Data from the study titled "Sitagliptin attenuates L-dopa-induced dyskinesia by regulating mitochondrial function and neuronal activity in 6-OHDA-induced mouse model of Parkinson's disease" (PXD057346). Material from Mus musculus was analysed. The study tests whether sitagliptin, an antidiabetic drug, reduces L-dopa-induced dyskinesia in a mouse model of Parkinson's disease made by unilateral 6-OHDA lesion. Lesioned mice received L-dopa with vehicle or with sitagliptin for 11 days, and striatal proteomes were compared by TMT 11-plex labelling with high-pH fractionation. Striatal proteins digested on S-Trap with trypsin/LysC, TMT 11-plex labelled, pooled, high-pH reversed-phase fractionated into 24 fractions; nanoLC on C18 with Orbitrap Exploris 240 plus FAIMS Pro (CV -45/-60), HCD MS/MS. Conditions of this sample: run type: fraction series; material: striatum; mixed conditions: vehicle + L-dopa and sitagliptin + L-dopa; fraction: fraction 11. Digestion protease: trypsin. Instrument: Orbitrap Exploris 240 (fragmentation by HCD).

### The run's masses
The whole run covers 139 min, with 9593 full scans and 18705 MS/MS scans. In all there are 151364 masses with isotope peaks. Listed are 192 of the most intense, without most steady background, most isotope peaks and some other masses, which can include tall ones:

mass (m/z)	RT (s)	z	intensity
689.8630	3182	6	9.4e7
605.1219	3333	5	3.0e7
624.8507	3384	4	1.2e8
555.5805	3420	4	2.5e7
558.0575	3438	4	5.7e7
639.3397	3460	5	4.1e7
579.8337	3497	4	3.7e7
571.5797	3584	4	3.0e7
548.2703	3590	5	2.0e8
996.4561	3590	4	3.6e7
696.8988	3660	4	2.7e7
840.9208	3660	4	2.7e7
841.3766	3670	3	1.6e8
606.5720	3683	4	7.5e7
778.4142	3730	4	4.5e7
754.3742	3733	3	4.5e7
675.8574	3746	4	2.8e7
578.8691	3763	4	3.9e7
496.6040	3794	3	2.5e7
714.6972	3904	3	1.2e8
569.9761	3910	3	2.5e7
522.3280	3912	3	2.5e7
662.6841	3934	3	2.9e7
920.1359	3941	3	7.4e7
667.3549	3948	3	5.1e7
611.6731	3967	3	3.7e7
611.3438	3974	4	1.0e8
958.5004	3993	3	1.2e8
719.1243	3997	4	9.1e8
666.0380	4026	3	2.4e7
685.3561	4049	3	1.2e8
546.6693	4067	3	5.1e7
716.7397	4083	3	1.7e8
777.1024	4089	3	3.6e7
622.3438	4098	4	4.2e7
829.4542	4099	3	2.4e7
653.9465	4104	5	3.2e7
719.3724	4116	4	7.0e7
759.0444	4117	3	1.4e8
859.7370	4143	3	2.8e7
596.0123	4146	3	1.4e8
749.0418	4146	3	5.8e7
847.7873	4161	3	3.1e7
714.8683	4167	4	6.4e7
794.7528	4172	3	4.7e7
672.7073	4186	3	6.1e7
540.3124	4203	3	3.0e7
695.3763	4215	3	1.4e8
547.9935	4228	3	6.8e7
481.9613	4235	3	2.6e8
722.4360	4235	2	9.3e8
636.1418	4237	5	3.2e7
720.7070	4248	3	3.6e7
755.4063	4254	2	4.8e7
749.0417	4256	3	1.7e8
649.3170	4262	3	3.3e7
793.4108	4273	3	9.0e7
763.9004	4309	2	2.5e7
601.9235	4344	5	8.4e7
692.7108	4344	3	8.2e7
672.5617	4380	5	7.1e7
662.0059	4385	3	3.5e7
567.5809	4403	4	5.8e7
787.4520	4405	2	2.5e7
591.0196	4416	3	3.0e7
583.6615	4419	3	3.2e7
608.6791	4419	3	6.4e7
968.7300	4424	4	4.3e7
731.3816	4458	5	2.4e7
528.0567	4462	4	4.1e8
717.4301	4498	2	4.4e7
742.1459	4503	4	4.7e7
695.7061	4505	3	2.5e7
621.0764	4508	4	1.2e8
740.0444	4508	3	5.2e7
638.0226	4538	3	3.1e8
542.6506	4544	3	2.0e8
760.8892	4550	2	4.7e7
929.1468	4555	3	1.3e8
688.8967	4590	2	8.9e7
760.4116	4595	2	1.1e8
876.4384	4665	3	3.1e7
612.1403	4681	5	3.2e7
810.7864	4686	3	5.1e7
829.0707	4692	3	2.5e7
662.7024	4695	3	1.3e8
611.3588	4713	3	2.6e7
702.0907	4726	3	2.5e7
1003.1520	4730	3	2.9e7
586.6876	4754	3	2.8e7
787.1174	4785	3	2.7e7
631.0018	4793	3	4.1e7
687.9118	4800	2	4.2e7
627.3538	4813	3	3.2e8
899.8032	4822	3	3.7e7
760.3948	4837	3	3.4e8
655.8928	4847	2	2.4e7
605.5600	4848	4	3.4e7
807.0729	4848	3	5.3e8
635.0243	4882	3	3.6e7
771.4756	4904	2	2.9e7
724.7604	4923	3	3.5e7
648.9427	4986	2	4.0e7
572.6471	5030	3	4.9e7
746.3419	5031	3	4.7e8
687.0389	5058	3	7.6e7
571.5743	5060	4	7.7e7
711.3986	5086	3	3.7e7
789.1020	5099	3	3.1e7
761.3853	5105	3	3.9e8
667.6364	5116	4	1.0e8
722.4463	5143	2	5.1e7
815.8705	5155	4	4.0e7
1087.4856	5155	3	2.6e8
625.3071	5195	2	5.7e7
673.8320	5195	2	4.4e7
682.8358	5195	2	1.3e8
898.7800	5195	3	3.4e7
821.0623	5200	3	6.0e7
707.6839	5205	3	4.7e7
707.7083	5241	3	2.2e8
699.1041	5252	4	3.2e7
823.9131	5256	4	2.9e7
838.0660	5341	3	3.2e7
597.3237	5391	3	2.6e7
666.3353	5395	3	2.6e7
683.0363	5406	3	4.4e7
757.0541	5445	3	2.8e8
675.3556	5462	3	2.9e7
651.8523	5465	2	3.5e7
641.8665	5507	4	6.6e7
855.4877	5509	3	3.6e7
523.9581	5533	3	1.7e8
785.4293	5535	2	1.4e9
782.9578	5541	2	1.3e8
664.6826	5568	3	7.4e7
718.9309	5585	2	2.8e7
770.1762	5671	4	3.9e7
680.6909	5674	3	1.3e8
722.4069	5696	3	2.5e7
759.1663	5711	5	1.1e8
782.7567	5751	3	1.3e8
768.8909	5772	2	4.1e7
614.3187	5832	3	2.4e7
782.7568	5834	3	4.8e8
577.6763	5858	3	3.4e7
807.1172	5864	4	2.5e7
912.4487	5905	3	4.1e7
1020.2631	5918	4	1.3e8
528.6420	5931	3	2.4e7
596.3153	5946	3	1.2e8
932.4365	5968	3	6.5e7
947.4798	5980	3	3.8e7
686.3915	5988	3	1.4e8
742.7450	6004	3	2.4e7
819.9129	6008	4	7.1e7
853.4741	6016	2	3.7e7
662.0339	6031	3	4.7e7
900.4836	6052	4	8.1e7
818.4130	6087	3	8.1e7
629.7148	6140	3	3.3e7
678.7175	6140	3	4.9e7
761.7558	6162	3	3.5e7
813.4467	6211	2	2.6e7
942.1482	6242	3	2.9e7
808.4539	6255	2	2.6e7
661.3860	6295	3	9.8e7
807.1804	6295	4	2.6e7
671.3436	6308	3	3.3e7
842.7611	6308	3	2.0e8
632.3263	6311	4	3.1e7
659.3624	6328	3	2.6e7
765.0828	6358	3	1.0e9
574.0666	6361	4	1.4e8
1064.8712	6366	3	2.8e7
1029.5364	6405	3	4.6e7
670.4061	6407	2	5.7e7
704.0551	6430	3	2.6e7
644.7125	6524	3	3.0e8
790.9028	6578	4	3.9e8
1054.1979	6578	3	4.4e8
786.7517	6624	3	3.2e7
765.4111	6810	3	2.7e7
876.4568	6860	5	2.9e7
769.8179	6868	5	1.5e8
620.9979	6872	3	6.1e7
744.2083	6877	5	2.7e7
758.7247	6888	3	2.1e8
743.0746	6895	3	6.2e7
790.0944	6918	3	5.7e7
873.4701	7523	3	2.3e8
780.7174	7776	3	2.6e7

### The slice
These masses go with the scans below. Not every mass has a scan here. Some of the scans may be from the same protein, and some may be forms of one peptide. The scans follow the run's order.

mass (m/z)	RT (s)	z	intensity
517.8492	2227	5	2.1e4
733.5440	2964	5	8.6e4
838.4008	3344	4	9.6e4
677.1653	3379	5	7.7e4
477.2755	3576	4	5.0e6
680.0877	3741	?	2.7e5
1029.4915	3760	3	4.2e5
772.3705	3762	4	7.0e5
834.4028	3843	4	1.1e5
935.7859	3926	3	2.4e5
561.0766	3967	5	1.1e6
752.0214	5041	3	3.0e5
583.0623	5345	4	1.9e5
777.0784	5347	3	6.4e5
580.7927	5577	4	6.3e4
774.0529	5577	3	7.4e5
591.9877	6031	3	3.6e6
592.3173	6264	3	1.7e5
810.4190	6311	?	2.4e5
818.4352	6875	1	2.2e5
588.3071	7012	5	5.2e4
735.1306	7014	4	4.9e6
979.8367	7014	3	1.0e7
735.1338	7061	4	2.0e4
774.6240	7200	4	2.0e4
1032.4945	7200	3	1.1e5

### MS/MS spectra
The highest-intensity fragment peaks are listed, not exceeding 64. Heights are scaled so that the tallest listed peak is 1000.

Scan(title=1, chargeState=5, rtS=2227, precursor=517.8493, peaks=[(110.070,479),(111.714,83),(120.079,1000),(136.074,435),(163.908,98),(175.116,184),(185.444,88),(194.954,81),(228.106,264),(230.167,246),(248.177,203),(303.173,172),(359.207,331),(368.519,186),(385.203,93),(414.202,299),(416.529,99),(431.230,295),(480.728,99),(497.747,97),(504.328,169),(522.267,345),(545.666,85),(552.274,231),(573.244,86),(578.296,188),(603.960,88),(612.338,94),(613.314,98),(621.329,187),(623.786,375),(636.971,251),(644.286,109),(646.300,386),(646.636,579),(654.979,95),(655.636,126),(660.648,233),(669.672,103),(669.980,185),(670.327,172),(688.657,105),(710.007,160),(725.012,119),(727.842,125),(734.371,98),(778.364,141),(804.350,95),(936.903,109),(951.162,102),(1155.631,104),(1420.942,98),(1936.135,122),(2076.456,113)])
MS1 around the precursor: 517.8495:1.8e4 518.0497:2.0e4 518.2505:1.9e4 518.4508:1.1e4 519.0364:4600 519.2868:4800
Best hit: [+229.1629]-EYVC[+57.0215]RGHDYERLEAFQQR
Confidence in the match: high, 99%
Close rivals: n/a
Interpreted peaks:
110.070 imm. H
120.079 imm. F
136.074 imm. Y
175.116 y1
230.167 cleaved tag
303.173 y2
359.207 b1
414.202 y3-NH3
431.230 y3
497.747 b6^2
522.267 b2
578.296 y4
623.786 b8^2
646.300 b13^3
646.636 b13^3 13C
655.636 y15^3
669.980 b14^3
670.327 y10^2
688.657 y16^3
727.842 y11^2

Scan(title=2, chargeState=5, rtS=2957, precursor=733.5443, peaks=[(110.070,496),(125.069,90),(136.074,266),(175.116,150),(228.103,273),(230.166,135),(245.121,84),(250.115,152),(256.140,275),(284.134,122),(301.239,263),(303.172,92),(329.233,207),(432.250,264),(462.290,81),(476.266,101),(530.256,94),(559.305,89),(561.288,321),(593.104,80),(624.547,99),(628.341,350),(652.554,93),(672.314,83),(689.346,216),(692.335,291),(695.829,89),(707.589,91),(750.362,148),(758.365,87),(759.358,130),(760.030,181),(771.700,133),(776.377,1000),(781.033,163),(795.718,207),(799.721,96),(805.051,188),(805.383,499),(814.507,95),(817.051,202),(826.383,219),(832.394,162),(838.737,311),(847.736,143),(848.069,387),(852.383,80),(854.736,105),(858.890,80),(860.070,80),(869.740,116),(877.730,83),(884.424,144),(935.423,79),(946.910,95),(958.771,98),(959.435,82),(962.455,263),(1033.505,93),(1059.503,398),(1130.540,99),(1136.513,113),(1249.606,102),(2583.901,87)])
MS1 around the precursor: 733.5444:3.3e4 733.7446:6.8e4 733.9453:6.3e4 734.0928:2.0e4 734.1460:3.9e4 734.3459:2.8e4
Best hit: [+229.1629]-VM[+15.9949]TDVAGNPEEERRAEFYHQPWSQEAVSR
Confidence in the match: fairly high, 90%
Close rivals: n/a
Interpreted peaks:
110.070 imm. H
136.074 imm. Y
175.116 y1
230.166 cleaved tag
245.121 y2-NH3
256.140 internal PW-CO
284.134 internal PW
301.239 a1
329.233 b1
432.250 y4
476.266 b2
530.256 y9^2
559.305 b3-H2O
561.288 y5
628.341 b4-CH4SO
672.314 y6-NH3
689.346 y6
692.335 b4
758.365 y7-H2O
759.358 y18^3
776.377 y7
826.383 b19^3
877.730 y21^3
962.455 y8
1033.505 b8
1059.503 y9

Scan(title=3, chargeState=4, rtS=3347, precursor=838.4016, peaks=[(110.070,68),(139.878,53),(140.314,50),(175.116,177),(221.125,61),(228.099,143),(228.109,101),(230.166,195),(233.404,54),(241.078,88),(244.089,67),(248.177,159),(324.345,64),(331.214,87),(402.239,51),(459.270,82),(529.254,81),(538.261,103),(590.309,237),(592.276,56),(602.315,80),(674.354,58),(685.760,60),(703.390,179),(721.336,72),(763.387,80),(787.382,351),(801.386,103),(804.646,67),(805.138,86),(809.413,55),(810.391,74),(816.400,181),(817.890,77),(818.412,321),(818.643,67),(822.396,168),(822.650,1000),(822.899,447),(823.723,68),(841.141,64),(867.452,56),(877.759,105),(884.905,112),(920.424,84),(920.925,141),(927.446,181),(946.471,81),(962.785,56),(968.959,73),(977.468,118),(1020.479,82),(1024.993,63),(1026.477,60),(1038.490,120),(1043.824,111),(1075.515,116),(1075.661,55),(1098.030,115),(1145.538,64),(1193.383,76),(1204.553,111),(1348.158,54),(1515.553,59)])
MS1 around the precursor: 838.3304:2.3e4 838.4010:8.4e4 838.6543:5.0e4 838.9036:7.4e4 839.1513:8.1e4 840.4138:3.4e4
Best hit: [+229.1629]-TQMLDQEELLASTRRDQDNM[+15.9949]QAELNR
Confidence in the match: fairly high, 90%
Close rivals: n/a
Interpreted peaks:
175.116 y1
230.166 cleaved tag
331.214 b1
402.239 y3
459.270 b2
590.309 b3
602.315 y5
703.390 b4
787.382 b18^3
801.386 b5-NH3
818.412 b5
822.396 precursor-CH4SO^4
927.446 y8-CH4SO
946.471 b6
1075.515 b7
1204.553 b8

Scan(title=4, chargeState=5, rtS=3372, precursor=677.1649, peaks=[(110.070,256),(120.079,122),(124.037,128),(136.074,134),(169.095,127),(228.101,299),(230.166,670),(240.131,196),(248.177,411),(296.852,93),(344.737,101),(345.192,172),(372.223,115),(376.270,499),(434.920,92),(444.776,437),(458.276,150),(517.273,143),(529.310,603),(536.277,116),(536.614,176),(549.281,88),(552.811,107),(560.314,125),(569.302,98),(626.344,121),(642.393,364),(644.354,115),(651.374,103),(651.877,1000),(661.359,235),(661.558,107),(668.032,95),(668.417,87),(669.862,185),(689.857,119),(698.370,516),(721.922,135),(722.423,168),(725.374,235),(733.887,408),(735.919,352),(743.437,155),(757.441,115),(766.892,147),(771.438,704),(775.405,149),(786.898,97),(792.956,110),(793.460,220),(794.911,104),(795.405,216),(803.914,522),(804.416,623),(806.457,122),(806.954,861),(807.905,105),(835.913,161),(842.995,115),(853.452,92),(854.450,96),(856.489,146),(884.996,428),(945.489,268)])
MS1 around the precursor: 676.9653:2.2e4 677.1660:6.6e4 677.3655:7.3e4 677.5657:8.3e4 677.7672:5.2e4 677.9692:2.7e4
Best hit: [+229.1629]-DIAITSDK[+229.1629]PAAAVGM[+15.9949]AGSFTDAERRK[+229.1629]
Confidence in the match: high, 99%
Close rivals: n/a
Interpreted peaks:
120.079 imm. F
169.095 internal PA
230.166 cleaved tag
240.131 internal PAA
296.852 y5^3
344.737 y3^2
345.192 b1
376.270 y1
444.776 y5^2
458.276 b2
529.310 b3
552.811 y7^2
560.314 internal SDK[+229.1629]
626.344 y8^2
642.393 b4
651.877 b8^2
661.359 internal TSDK[+229.1629]
669.862 y9^2
689.857 y10-NH3^2
698.370 y10^2
725.374 y11-NH3^2
733.887 y11^2
735.919 b10^2
743.437 b5
771.438 b11^2
803.914 y13-CH4SO^2
804.416 y13-CH4SO^2 13C
806.954 b12^2
835.913 y13^2
856.489 b13^2
884.996 b14^2
945.489 b7

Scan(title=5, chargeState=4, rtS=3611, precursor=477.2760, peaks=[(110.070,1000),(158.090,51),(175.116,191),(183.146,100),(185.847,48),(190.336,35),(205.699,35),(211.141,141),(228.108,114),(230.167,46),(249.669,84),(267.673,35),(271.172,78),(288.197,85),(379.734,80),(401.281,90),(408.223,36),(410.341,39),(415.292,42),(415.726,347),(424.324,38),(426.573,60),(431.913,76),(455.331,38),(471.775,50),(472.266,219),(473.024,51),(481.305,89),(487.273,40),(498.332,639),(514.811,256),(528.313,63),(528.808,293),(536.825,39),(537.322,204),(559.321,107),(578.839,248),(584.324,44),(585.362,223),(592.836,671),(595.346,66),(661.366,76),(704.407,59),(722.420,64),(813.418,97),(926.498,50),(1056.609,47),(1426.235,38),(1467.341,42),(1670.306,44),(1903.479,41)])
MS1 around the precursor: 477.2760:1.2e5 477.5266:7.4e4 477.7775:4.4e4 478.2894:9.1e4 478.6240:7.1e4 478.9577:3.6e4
Best hit: [+229.1629]-TLDRDLLQHSPLLR
Confidence in the match: high, 99%
Close rivals: n/a
Interpreted peaks:
110.070 imm. H
158.090 y1-NH3
175.116 y1
183.146 internal PL-CO
211.141 internal PL
230.167 cleaved tag
249.669 y4^2
271.172 y2-NH3
288.197 y2
401.281 y3
415.726 b5^2
472.266 b6^2
481.305 y4-NH3
498.332 y4
528.808 b7^2
559.321 b3
584.324 b8-NH3^2
585.362 y5
592.836 b8^2
661.366 b9^2
704.407 y6-H2O
722.420 y6
813.418 b5-NH3
926.498 b6-NH3
1056.609 b7

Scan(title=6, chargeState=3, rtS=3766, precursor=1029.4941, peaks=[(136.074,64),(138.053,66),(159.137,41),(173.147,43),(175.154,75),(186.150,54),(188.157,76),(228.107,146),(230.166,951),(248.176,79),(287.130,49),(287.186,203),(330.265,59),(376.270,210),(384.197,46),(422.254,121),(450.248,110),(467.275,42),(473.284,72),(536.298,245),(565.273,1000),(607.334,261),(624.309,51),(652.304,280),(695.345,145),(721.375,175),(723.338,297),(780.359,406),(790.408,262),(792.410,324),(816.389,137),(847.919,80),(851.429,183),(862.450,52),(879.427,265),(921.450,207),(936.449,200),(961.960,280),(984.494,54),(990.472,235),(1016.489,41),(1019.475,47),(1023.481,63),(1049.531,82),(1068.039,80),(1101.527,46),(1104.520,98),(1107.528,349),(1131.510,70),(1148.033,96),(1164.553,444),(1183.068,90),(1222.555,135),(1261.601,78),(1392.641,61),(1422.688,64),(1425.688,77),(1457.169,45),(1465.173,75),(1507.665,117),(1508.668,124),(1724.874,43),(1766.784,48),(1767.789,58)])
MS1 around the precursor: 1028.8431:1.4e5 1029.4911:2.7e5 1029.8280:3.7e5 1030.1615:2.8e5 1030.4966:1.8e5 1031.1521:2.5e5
Best hit: [+229.1629]-GYDSAGVGLDGGNDK[+229.1629]DWEANAC[+57.0215]K[+229.1629]
Confidence in the match: high, 99%
Close rivals: n/a
Interpreted peaks:
136.074 imm. Y
230.166 cleaved tag
287.186 b1
376.270 y1
422.254 a2
450.248 b2
473.284 internal DK[+229.1629]
536.298 y2
565.273 b3
607.334 y3
624.309 a4
652.304 b4
695.345 a5
721.375 y4
723.338 b5
780.359 b6
790.408 y9^2
792.410 y5
847.919 y10^2
851.429 a7
879.427 b7
921.450 y6
936.449 b8
961.960 y13^2
990.472 b16^2
1019.475 y14^2
1023.481 precursor-H2O^3
1049.531 b9
1104.520 y16^2
1107.528 y7
1148.033 b18^2
1164.553 b10
1222.555 y8
1261.601 y20^2
1392.641 b13
1507.665 b14
1508.668 b14 13C

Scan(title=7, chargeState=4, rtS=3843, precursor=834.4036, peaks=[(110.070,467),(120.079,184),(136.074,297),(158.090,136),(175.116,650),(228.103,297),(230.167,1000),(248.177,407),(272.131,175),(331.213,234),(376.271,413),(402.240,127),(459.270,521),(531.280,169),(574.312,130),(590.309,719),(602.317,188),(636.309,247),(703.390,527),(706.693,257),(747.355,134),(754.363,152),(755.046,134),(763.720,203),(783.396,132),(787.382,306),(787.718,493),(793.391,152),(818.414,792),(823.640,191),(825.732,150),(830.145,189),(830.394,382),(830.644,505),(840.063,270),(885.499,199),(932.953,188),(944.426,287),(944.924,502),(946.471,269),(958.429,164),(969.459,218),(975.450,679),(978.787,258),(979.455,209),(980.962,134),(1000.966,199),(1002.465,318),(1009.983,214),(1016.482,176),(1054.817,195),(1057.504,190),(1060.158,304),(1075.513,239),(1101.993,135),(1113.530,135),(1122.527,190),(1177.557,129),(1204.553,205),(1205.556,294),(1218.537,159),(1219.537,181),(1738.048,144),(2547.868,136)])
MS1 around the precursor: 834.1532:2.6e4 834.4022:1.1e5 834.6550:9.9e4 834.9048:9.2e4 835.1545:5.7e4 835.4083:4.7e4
Against scan 3, the neutral mass is about 15.99 Da lighter. Recurring here: scan 3's b5, b6, b7, b8, b18^3, y1, y3 and y5.
Best hit: [+229.1629]-TQMLDQEELLASTRRDQDNMQAELNR
Confidence in the match: high, 99%
Close rivals: n/a
Interpreted peaks:
158.090 y1-NH3
175.116 y1
230.167 cleaved tag
272.131 y2-NH3
331.213 b1
402.240 y3
459.270 b2
531.280 y4
590.309 b3
602.317 y5
703.390 b4
787.382 b18^3
787.718 b18^3 13C
818.414 b5
830.145 precursor-NH3^4
830.394 precursor-NH3^4 13C
830.644 precursor-NH3^4 13C2
944.426 y16-NH3^2
944.924 y16-NH3^2 13C
946.471 b6
958.429 y8-NH3
975.450 y8
1000.966 y17-NH3^2
1057.504 b7-H2O
1075.513 b7
1204.553 b8
1205.556 b8 13C
1218.537 y10
1219.537 y10 13C

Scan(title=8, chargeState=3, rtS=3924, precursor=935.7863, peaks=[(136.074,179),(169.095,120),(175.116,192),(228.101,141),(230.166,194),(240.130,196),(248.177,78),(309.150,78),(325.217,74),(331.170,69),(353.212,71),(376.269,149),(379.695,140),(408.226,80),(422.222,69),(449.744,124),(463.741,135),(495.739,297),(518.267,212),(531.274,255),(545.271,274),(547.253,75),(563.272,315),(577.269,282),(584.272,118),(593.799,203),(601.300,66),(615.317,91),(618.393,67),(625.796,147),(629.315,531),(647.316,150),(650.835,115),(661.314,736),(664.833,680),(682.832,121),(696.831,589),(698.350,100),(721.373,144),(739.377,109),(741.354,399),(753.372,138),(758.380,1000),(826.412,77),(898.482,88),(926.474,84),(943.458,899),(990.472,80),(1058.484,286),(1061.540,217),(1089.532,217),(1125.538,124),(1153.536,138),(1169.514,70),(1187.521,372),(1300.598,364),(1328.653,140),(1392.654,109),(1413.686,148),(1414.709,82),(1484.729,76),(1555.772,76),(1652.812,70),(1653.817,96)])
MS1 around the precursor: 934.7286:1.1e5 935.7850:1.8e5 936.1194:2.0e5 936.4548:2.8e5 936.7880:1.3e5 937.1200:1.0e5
Best hit: [+229.1629]-DRPSSAM[+15.9949]YPAAILEN[+0.9840]GQPPNFQR
Confidence in the match: high, 99%
Close rivals: n/a
Interpreted peaks:
136.074 imm. Y
169.095 internal PA
175.116 y1
230.166 cleaved tag
240.130 internal PAA
309.150 internal PPN
331.170 y5^2
353.212 internal PAAI
379.695 y6^2
422.222 b6^2
495.739 b7^2
547.253 y4-NH3
577.269 b8^2
584.272 internal PPNFQ
625.796 b9^2
661.314 b10^2
696.831 b11^2
698.350 y12-H2O^2
741.354 y6-NH3
753.372 b12^2
758.380 y6
826.412 b6-NH3
926.474 b7-CH4SO
943.458 y8
990.472 b7
1058.484 y9
1089.532 b8-CH4SO
1125.538 a8
1153.536 b8
1169.514 y10-H2O
1187.521 y10
1300.598 y11
1328.653 b11-CH4SO
1392.654 b11
1413.686 y12
1484.729 y13
1555.772 y14
1652.812 y15
1653.817 y15 13C

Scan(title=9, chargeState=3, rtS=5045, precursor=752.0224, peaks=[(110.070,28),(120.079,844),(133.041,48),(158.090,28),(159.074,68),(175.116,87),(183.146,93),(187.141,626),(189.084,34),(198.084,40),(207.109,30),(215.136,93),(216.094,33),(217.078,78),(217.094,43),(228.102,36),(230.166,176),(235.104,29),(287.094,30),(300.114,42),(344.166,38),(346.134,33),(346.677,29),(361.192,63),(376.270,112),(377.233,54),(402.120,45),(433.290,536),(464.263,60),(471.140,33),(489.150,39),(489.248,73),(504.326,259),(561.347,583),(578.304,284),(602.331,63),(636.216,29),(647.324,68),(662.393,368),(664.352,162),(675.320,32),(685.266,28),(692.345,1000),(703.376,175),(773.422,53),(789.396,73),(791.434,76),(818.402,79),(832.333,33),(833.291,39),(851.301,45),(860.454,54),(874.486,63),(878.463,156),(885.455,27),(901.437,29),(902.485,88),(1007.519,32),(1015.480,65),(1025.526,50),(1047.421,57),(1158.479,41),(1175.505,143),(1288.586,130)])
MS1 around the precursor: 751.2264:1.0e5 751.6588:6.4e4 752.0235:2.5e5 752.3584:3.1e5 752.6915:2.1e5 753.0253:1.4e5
Best hit: [+229.1629]-FSNNPILC[+57.0215]NM[+15.9949]DTIQWR
Confidence in the match: fairly high, 90%
Close rivals: n/a
Interpreted peaks:
120.079 imm. F
133.041 imm. C(cam)
158.090 y1-NH3
175.116 y1
230.166 cleaved tag
344.166 y2-NH3
361.192 y2
377.233 b1
464.263 b2
489.248 y3
578.304 b3
602.331 y4
664.352 a4
675.320 b4-NH3
692.345 b4
703.376 y5
789.396 b5
818.402 y6
874.486 a6
885.455 b6-NH3
901.437 y7-CH4SO
902.485 b6
1015.480 y8-CH4SO
1175.505 y9-CH4SO
1288.586 y10-CH4SO

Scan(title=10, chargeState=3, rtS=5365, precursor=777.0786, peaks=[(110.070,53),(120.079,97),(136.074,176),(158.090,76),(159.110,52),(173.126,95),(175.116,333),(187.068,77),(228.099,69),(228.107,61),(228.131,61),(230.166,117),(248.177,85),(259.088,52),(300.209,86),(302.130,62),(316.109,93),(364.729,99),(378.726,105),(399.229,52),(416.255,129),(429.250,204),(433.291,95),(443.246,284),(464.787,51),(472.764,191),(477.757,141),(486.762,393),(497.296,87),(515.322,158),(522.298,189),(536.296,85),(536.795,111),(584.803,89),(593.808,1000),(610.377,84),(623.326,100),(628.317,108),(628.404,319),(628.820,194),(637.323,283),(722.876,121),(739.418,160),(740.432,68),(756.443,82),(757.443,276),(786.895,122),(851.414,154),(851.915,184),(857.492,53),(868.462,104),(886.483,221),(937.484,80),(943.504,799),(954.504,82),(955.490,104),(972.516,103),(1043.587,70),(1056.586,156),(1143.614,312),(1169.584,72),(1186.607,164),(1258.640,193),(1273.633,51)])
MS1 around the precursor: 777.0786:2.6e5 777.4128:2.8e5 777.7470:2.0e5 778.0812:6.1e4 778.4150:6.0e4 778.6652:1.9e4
Best hit: [+229.1629]-RQLEESVDSLGEELVQLR
Confidence in the match: high, 99%
Close rivals: n/a
Interpreted peaks:
158.090 y1-NH3
175.116 y1
187.068 internal GE
228.131 internal VQ
230.166 cleaved tag
259.088 internal EE
302.130 internal SVD
316.109 internal GEE
378.726 b4^2
399.229 y3-NH3
416.255 y3
443.246 b5^2
477.757 b6-H2O^2
486.762 b6^2
497.296 b2-NH3
515.322 y4
536.296 b7^2
536.795 b7^2 13C
584.803 b8-H2O^2
593.808 b8^2
610.377 b3-NH3
628.317 b9-H2O^2
628.404 y5
637.323 b9^2
722.876 y13^2
739.418 b4-NH3
756.443 b4
757.443 y6
786.895 b12^2
851.414 b13^2
851.915 y15^2
868.462 b5-NH3
886.483 y7
943.504 y8
954.504 b6-H2O
955.490 b6-NH3
972.516 b6
1056.586 y9
1143.614 y10
1169.584 b8-NH3
1186.607 b8
1258.640 y11
1273.633 b9

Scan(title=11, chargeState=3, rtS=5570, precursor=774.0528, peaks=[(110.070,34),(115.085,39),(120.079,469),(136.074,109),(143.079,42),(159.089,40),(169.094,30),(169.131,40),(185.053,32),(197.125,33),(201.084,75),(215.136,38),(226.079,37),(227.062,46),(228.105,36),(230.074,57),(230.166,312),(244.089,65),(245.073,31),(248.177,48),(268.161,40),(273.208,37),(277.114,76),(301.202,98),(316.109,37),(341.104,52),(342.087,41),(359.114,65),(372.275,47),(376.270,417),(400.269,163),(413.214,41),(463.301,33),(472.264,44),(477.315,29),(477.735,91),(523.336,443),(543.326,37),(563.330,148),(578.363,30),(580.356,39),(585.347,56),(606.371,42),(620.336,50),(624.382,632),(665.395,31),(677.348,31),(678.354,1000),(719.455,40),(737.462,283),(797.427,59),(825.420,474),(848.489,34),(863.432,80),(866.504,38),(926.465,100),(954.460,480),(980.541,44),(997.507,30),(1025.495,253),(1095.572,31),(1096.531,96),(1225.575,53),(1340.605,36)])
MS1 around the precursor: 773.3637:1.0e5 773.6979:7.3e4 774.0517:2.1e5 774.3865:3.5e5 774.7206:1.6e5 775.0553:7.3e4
Best hit: [+229.1629]-AVYDFEAAEDNELTFK[+229.1629]
Confidence in the match: high, 99%
Close rivals: n/a
Interpreted peaks:
115.085 internal AA-CO
120.079 imm. F
136.074 imm. Y
143.079 internal AA
197.125 internal LT-H2O
201.084 internal EA
215.136 internal LT
226.079 internal NE-H2O
227.062 internal ED-H2O
230.074 internal DN
230.166 cleaved tag
244.089 internal NE
245.073 internal ED
273.208 a1
277.114 internal FE
301.202 b1
316.109 internal AED
341.104 internal EDN-H2O
359.114 internal EDN
372.275 a2
376.270 y1
400.269 b2
523.336 y2
563.330 b3
606.371 y3-H2O
624.382 y3
678.354 b4
719.455 y4-H2O
737.462 y4
797.427 a5
825.420 b5
848.489 y5-H2O
866.504 y5
926.465 a6
954.460 b6
980.541 y6
997.507 a7
1025.495 b7
1095.572 y7
1096.531 b8
1225.575 b9
1340.605 b10

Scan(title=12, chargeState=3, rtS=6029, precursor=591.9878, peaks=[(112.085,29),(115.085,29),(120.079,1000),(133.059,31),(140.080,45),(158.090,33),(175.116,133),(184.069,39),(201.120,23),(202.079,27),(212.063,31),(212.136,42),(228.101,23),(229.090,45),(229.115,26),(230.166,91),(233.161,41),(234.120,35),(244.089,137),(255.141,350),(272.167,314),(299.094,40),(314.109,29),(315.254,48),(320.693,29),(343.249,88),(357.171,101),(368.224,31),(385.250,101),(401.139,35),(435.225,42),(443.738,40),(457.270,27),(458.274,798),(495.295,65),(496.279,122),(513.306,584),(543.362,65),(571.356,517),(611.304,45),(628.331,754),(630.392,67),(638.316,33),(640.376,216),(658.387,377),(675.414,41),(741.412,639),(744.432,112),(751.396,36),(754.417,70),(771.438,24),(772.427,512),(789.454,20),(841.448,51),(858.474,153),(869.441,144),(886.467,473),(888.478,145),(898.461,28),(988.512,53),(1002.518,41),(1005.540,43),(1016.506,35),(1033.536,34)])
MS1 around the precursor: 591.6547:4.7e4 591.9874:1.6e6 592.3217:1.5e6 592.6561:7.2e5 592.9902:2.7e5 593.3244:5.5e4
Best hit: [+229.1629]-LDLSNNFLDQLPR
Confidence in the match: high, 99%
Close rivals: n/a
Interpreted peaks:
112.085 imm. R-NH3
120.079 imm. F
158.090 y1-NH3
175.116 y1
184.069 internal SN-H2O
201.120 internal LS
202.079 internal SN
229.090 internal NN
229.115 internal DL
230.166 cleaved tag
244.089 internal DQ
255.141 y2-NH3
272.167 y2
315.254 a1
343.249 b1
357.171 internal LDQ
368.224 y3-NH3
385.250 y3
458.274 b2
495.295 y4-H2O
496.279 y4-NH3
513.306 y4
543.362 a3
571.356 b3
611.304 y5-NH3
628.331 y5
630.392 a4
640.376 b4-H2O
658.387 b4
741.412 y6
744.432 a5
754.417 b5-H2O
772.427 b5
858.474 a6
869.441 b6-NH3
886.467 b6
888.478 y7
1002.518 y8
1005.540 a7
1016.506 b7-NH3
1033.536 b7

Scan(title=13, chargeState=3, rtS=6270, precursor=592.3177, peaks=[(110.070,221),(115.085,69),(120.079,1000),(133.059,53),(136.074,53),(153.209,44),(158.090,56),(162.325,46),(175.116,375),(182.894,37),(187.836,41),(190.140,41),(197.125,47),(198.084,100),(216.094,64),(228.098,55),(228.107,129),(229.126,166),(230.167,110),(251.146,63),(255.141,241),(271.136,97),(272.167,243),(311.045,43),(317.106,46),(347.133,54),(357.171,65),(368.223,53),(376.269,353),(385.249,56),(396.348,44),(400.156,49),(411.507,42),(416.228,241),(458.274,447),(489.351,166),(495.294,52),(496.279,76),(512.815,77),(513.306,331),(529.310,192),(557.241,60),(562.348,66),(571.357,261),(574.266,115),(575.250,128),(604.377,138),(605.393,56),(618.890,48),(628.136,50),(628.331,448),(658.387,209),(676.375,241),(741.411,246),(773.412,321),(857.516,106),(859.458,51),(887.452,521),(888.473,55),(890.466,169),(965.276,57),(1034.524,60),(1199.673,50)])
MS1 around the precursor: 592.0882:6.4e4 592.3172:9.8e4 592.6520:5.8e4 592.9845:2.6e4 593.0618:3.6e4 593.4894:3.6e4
Relative to scan 12, this peptide measures about 0.99 Da heavier. The peaks in common include scan 12's b4, y1, y2, y3, y4, y5, y6 and y7. Shifted by that mass: that scan's b5 to 773.412, b6 to 887.452, b7 to 1034.524.
Best hit: [+229.1629]-LDLSN[+0.9840]NFLDQLPR
Confidence in the match: fairly high, 95%
Close rivals: [+229.1629]-LDLSNN[+0.9840]FLDQLPR - very low, 5%
Interpreted peaks (best match):
120.079 imm. F
158.090 y1-NH3
175.116 y1
230.167 cleaved tag
255.141 y2-NH3
272.167 y2
317.106 internal SN[+0.9840]N
357.171 internal LDQ
368.223 y3-NH3
385.249 y3
458.274 b2
495.294 y4-H2O
496.279 y4-NH3
513.306 y4
571.357 b3
628.331 y5
658.387 b4
741.411 y6
773.412 b5
859.458 a6
887.452 b6
888.473 y7
1034.524 b7

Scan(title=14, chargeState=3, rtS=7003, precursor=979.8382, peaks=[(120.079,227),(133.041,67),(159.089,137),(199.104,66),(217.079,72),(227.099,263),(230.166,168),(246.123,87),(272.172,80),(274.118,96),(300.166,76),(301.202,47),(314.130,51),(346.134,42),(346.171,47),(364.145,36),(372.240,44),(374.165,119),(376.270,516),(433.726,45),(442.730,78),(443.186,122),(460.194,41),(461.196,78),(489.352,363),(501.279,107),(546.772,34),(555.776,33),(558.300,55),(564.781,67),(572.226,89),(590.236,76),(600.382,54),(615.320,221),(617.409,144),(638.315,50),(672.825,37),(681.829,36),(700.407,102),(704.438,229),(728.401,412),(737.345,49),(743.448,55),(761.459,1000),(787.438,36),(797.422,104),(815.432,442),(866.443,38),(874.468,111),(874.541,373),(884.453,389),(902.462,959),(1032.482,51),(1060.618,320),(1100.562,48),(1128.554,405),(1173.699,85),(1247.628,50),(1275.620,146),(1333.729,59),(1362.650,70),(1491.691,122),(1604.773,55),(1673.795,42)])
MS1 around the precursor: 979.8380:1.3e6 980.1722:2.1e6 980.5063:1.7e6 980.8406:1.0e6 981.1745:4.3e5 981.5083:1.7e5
Best hit: [+229.1629]-AAEGGLSSPEFSELC[+57.0215]IWLGSQIK[+229.1629]
Confidence in the match: high, 99%
Close rivals: n/a
Interpreted peaks:
120.079 imm. F
133.041 imm. C(cam)
159.089 imm. W
199.104 internal PE-CO
217.079 internal SE
227.099 internal PE
230.166 cleaved tag
246.123 internal LC[+57.0215]-CO
272.172 internal IW-CO
274.118 internal LC[+57.0215]
300.166 internal IW
301.202 b1
314.130 internal SPE
346.134 internal EFS-H2O
364.145 internal EFS
372.240 b2
374.165 internal PEF
376.270 y1
460.194 internal C[+57.0215]IW
461.196 internal SPEF
489.352 y2
501.279 b3
558.300 b4
590.236 internal PEFSE
600.382 y3-NH3
615.320 b5
617.409 y3
700.407 a6
704.438 y4
728.401 b6
743.448 y5-H2O
761.459 y5
787.438 a7
797.422 b7-H2O
815.432 b7
874.468 a8
874.541 y6
884.453 b8-H2O
902.462 b8
1060.618 y7
1100.562 a10
1128.554 b10
1173.699 y8
1247.628 a11
1275.620 b11
1333.729 y9
1362.650 b12
1491.691 b13
1604.773 b14

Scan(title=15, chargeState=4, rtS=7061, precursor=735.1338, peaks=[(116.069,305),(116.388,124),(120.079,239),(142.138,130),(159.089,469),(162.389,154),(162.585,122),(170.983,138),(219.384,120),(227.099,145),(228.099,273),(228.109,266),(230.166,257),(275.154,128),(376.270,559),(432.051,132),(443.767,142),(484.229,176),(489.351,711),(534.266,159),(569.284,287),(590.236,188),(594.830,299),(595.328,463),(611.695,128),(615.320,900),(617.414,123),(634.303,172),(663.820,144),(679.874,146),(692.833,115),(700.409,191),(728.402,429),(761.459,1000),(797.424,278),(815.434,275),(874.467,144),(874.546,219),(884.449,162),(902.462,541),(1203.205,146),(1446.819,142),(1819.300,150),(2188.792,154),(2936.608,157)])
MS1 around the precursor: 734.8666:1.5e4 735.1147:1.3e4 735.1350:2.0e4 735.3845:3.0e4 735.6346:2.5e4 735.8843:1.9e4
The same neutral mass as scan 14, at another charge. Shared peaks include that scan's b6, b7, b8, y1, y2, y3, y5 and y6.
Best hit: [+229.1629]-AAEGGLSSPEFSELC[+57.0215]IWLGSQIK[+229.1629]
Confidence in the match: fairly high, 90%
Close rivals: n/a
Interpreted peaks:
120.079 imm. F
159.089 imm. W
227.099 internal PE
230.166 cleaved tag
376.270 y1
489.351 y2
590.236 internal PEFSE
615.320 b5
617.414 y3
700.409 a6
728.402 b6
761.459 y5
797.424 b7-H2O
815.434 b7
874.467 a8
874.546 y6
884.449 b8-H2O
902.462 b8
1446.819 y10

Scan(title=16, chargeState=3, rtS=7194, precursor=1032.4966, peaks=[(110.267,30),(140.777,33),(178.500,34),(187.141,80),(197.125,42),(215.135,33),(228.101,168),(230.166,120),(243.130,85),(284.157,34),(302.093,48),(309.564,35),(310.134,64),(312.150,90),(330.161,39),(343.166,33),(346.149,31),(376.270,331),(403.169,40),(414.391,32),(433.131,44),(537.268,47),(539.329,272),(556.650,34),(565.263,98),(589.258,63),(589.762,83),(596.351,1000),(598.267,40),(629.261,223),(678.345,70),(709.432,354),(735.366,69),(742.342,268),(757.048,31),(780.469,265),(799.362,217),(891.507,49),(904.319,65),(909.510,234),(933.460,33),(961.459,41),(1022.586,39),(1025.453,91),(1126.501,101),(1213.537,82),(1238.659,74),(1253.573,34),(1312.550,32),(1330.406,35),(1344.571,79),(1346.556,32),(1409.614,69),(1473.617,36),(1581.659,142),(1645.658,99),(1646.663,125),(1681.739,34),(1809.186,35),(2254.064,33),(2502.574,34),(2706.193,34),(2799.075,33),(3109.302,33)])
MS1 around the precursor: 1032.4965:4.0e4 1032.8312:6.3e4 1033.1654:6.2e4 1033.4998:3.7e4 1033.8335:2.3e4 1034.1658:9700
Best hit: [+42.0106]-M[+15.9949]RGPELGPETSMEGDVLDTLEALGYK[+229.1629]
Confidence in the match: high, 99%
Close rivals: n/a
Interpreted peaks:
187.141 internal TL-CO
197.125 internal TL-H2O
215.135 internal TL
230.166 cleaved tag
243.130 internal EL
302.093 internal EGD
312.150 internal LDT-H2O
330.161 internal LDT
346.149 b2
376.270 y1
403.169 b3
433.131 internal MEGD
539.329 y2
565.263 b5-CH4SO
596.351 y3
598.267 b11-H2O^2
629.261 b5
678.345 b6-CH4SO
709.432 y4
735.366 b7-CH4SO
742.342 b6
780.469 y5
799.362 b7
891.507 y6-H2O
909.510 y6
933.460 y15-NH3^2
961.459 b9-CH4SO
1022.586 y7
1025.453 b9
1126.501 b10
1213.537 b11
1238.659 y9
1344.571 b12
1409.614 b13-CH4SO
1473.617 b13
1581.659 b15-CH4SO
1645.658 b15
1646.663 b15 13C

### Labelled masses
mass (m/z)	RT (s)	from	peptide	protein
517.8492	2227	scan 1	[+229.1629]-EYVC[+57.0215]RGHDYERLEAFQQR	Dock3
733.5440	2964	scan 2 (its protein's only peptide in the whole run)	[+229.1629]-VM[+15.9949]TDVAGNPEEERRAEFYHQPWSQEAVSR	Smarcd3 (rests on one peptide)
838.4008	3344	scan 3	[+229.1629]-TQMLDQEELLASTRRDQDNM[+15.9949]QAELNR	Kif5b
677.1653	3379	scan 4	[+229.1629]-DIAITSDK[+229.1629]PAAAVGM[+15.9949]AGSFTDAERRK[+229.1629]	Kif5b
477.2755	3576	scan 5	[+229.1629]-TLDRDLLQHSPLLR	Lrtm2
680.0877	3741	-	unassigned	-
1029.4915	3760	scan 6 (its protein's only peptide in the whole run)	[+229.1629]-GYDSAGVGLDGGNDK[+229.1629]DWEANAC[+57.0215]K[+229.1629]	Gfpt1 (rests on one peptide)
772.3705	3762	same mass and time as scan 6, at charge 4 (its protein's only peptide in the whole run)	[+229.1629]-GYDSAGVGLDGGNDK[+229.1629]DWEANAC[+57.0215]K[+229.1629]	Gfpt1 (rests on one peptide)
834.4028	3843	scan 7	[+229.1629]-TQMLDQEELLASTRRDQDNMQAELNR	Kif5b
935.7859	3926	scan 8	[+229.1629]-DRPSSAM[+15.9949]YPAAILEN[+0.9840]GQPPNFQR	Dock3
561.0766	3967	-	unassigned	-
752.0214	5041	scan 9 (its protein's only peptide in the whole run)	[+229.1629]-FSNNPILC[+57.0215]NM[+15.9949]DTIQWR	Egfr (rests on one peptide)
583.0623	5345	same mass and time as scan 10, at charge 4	[+229.1629]-RQLEESVDSLGEELVQLR	Kif5b
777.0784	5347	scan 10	[+229.1629]-RQLEESVDSLGEELVQLR	Kif5b
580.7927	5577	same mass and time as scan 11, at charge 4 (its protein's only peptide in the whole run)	[+229.1629]-AVYDFEAAEDNELTFK[+229.1629]	Stam (rests on one peptide)
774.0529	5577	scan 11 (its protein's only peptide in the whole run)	[+229.1629]-AVYDFEAAEDNELTFK[+229.1629]	Stam (rests on one peptide)
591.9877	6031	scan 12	[+229.1629]-LDLSNNFLDQLPR	Lrtm2
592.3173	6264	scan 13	[+229.1629]-LDLSN[+0.9840]NFLDQLPR (site uncertain)	Lrtm2
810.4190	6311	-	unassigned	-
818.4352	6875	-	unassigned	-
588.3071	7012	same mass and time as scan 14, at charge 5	[+229.1629]-AAEGGLSSPEFSELC[+57.0215]IWLGSQIK[+229.1629]	Fam98b
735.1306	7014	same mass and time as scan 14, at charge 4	[+229.1629]-AAEGGLSSPEFSELC[+57.0215]IWLGSQIK[+229.1629]	Fam98b
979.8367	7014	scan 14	[+229.1629]-AAEGGLSSPEFSELC[+57.0215]IWLGSQIK[+229.1629]	Fam98b
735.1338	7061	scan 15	[+229.1629]-AAEGGLSSPEFSELC[+57.0215]IWLGSQIK[+229.1629]	Fam98b
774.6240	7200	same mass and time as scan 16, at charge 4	[+42.0106]-M[+15.9949]RGPELGPETSMEGDVLDTLEALGYK[+229.1629]	Fam98b
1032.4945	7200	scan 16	[+42.0106]-M[+15.9949]RGPELGPETSMEGDVLDTLEALGYK[+229.1629]	Fam98b

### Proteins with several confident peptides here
- Scans 1 and 8: 2 peptides of Dedicator of cytokinesis protein 3 (Dock3, Q8CIQ7). These scans cover residues 1369-1386 and 1785-1807 of its 2027 residues.
- Scans 3, 4, 7 and 10: 3 peptides of Kinesin-1 heavy chain (Kif5b, Q61768). These scans cover residues 395-420, 451-476 and 658-675 of its 963 residues.
- Scans 5, 12 and 13: 2 peptides of Leucine-rich repeat and transmembrane domain-containing protein 2 (Lrtm2, Q8BGX3). These scans cover residues 97-109 and 130-143 of its 370 residues.
- Scans 14, 15 and 16: 2 peptides of Protein FAM98B (Fam98b, Q80VD1). These scans cover residues 1-26 and 38-60 of its 429 residues.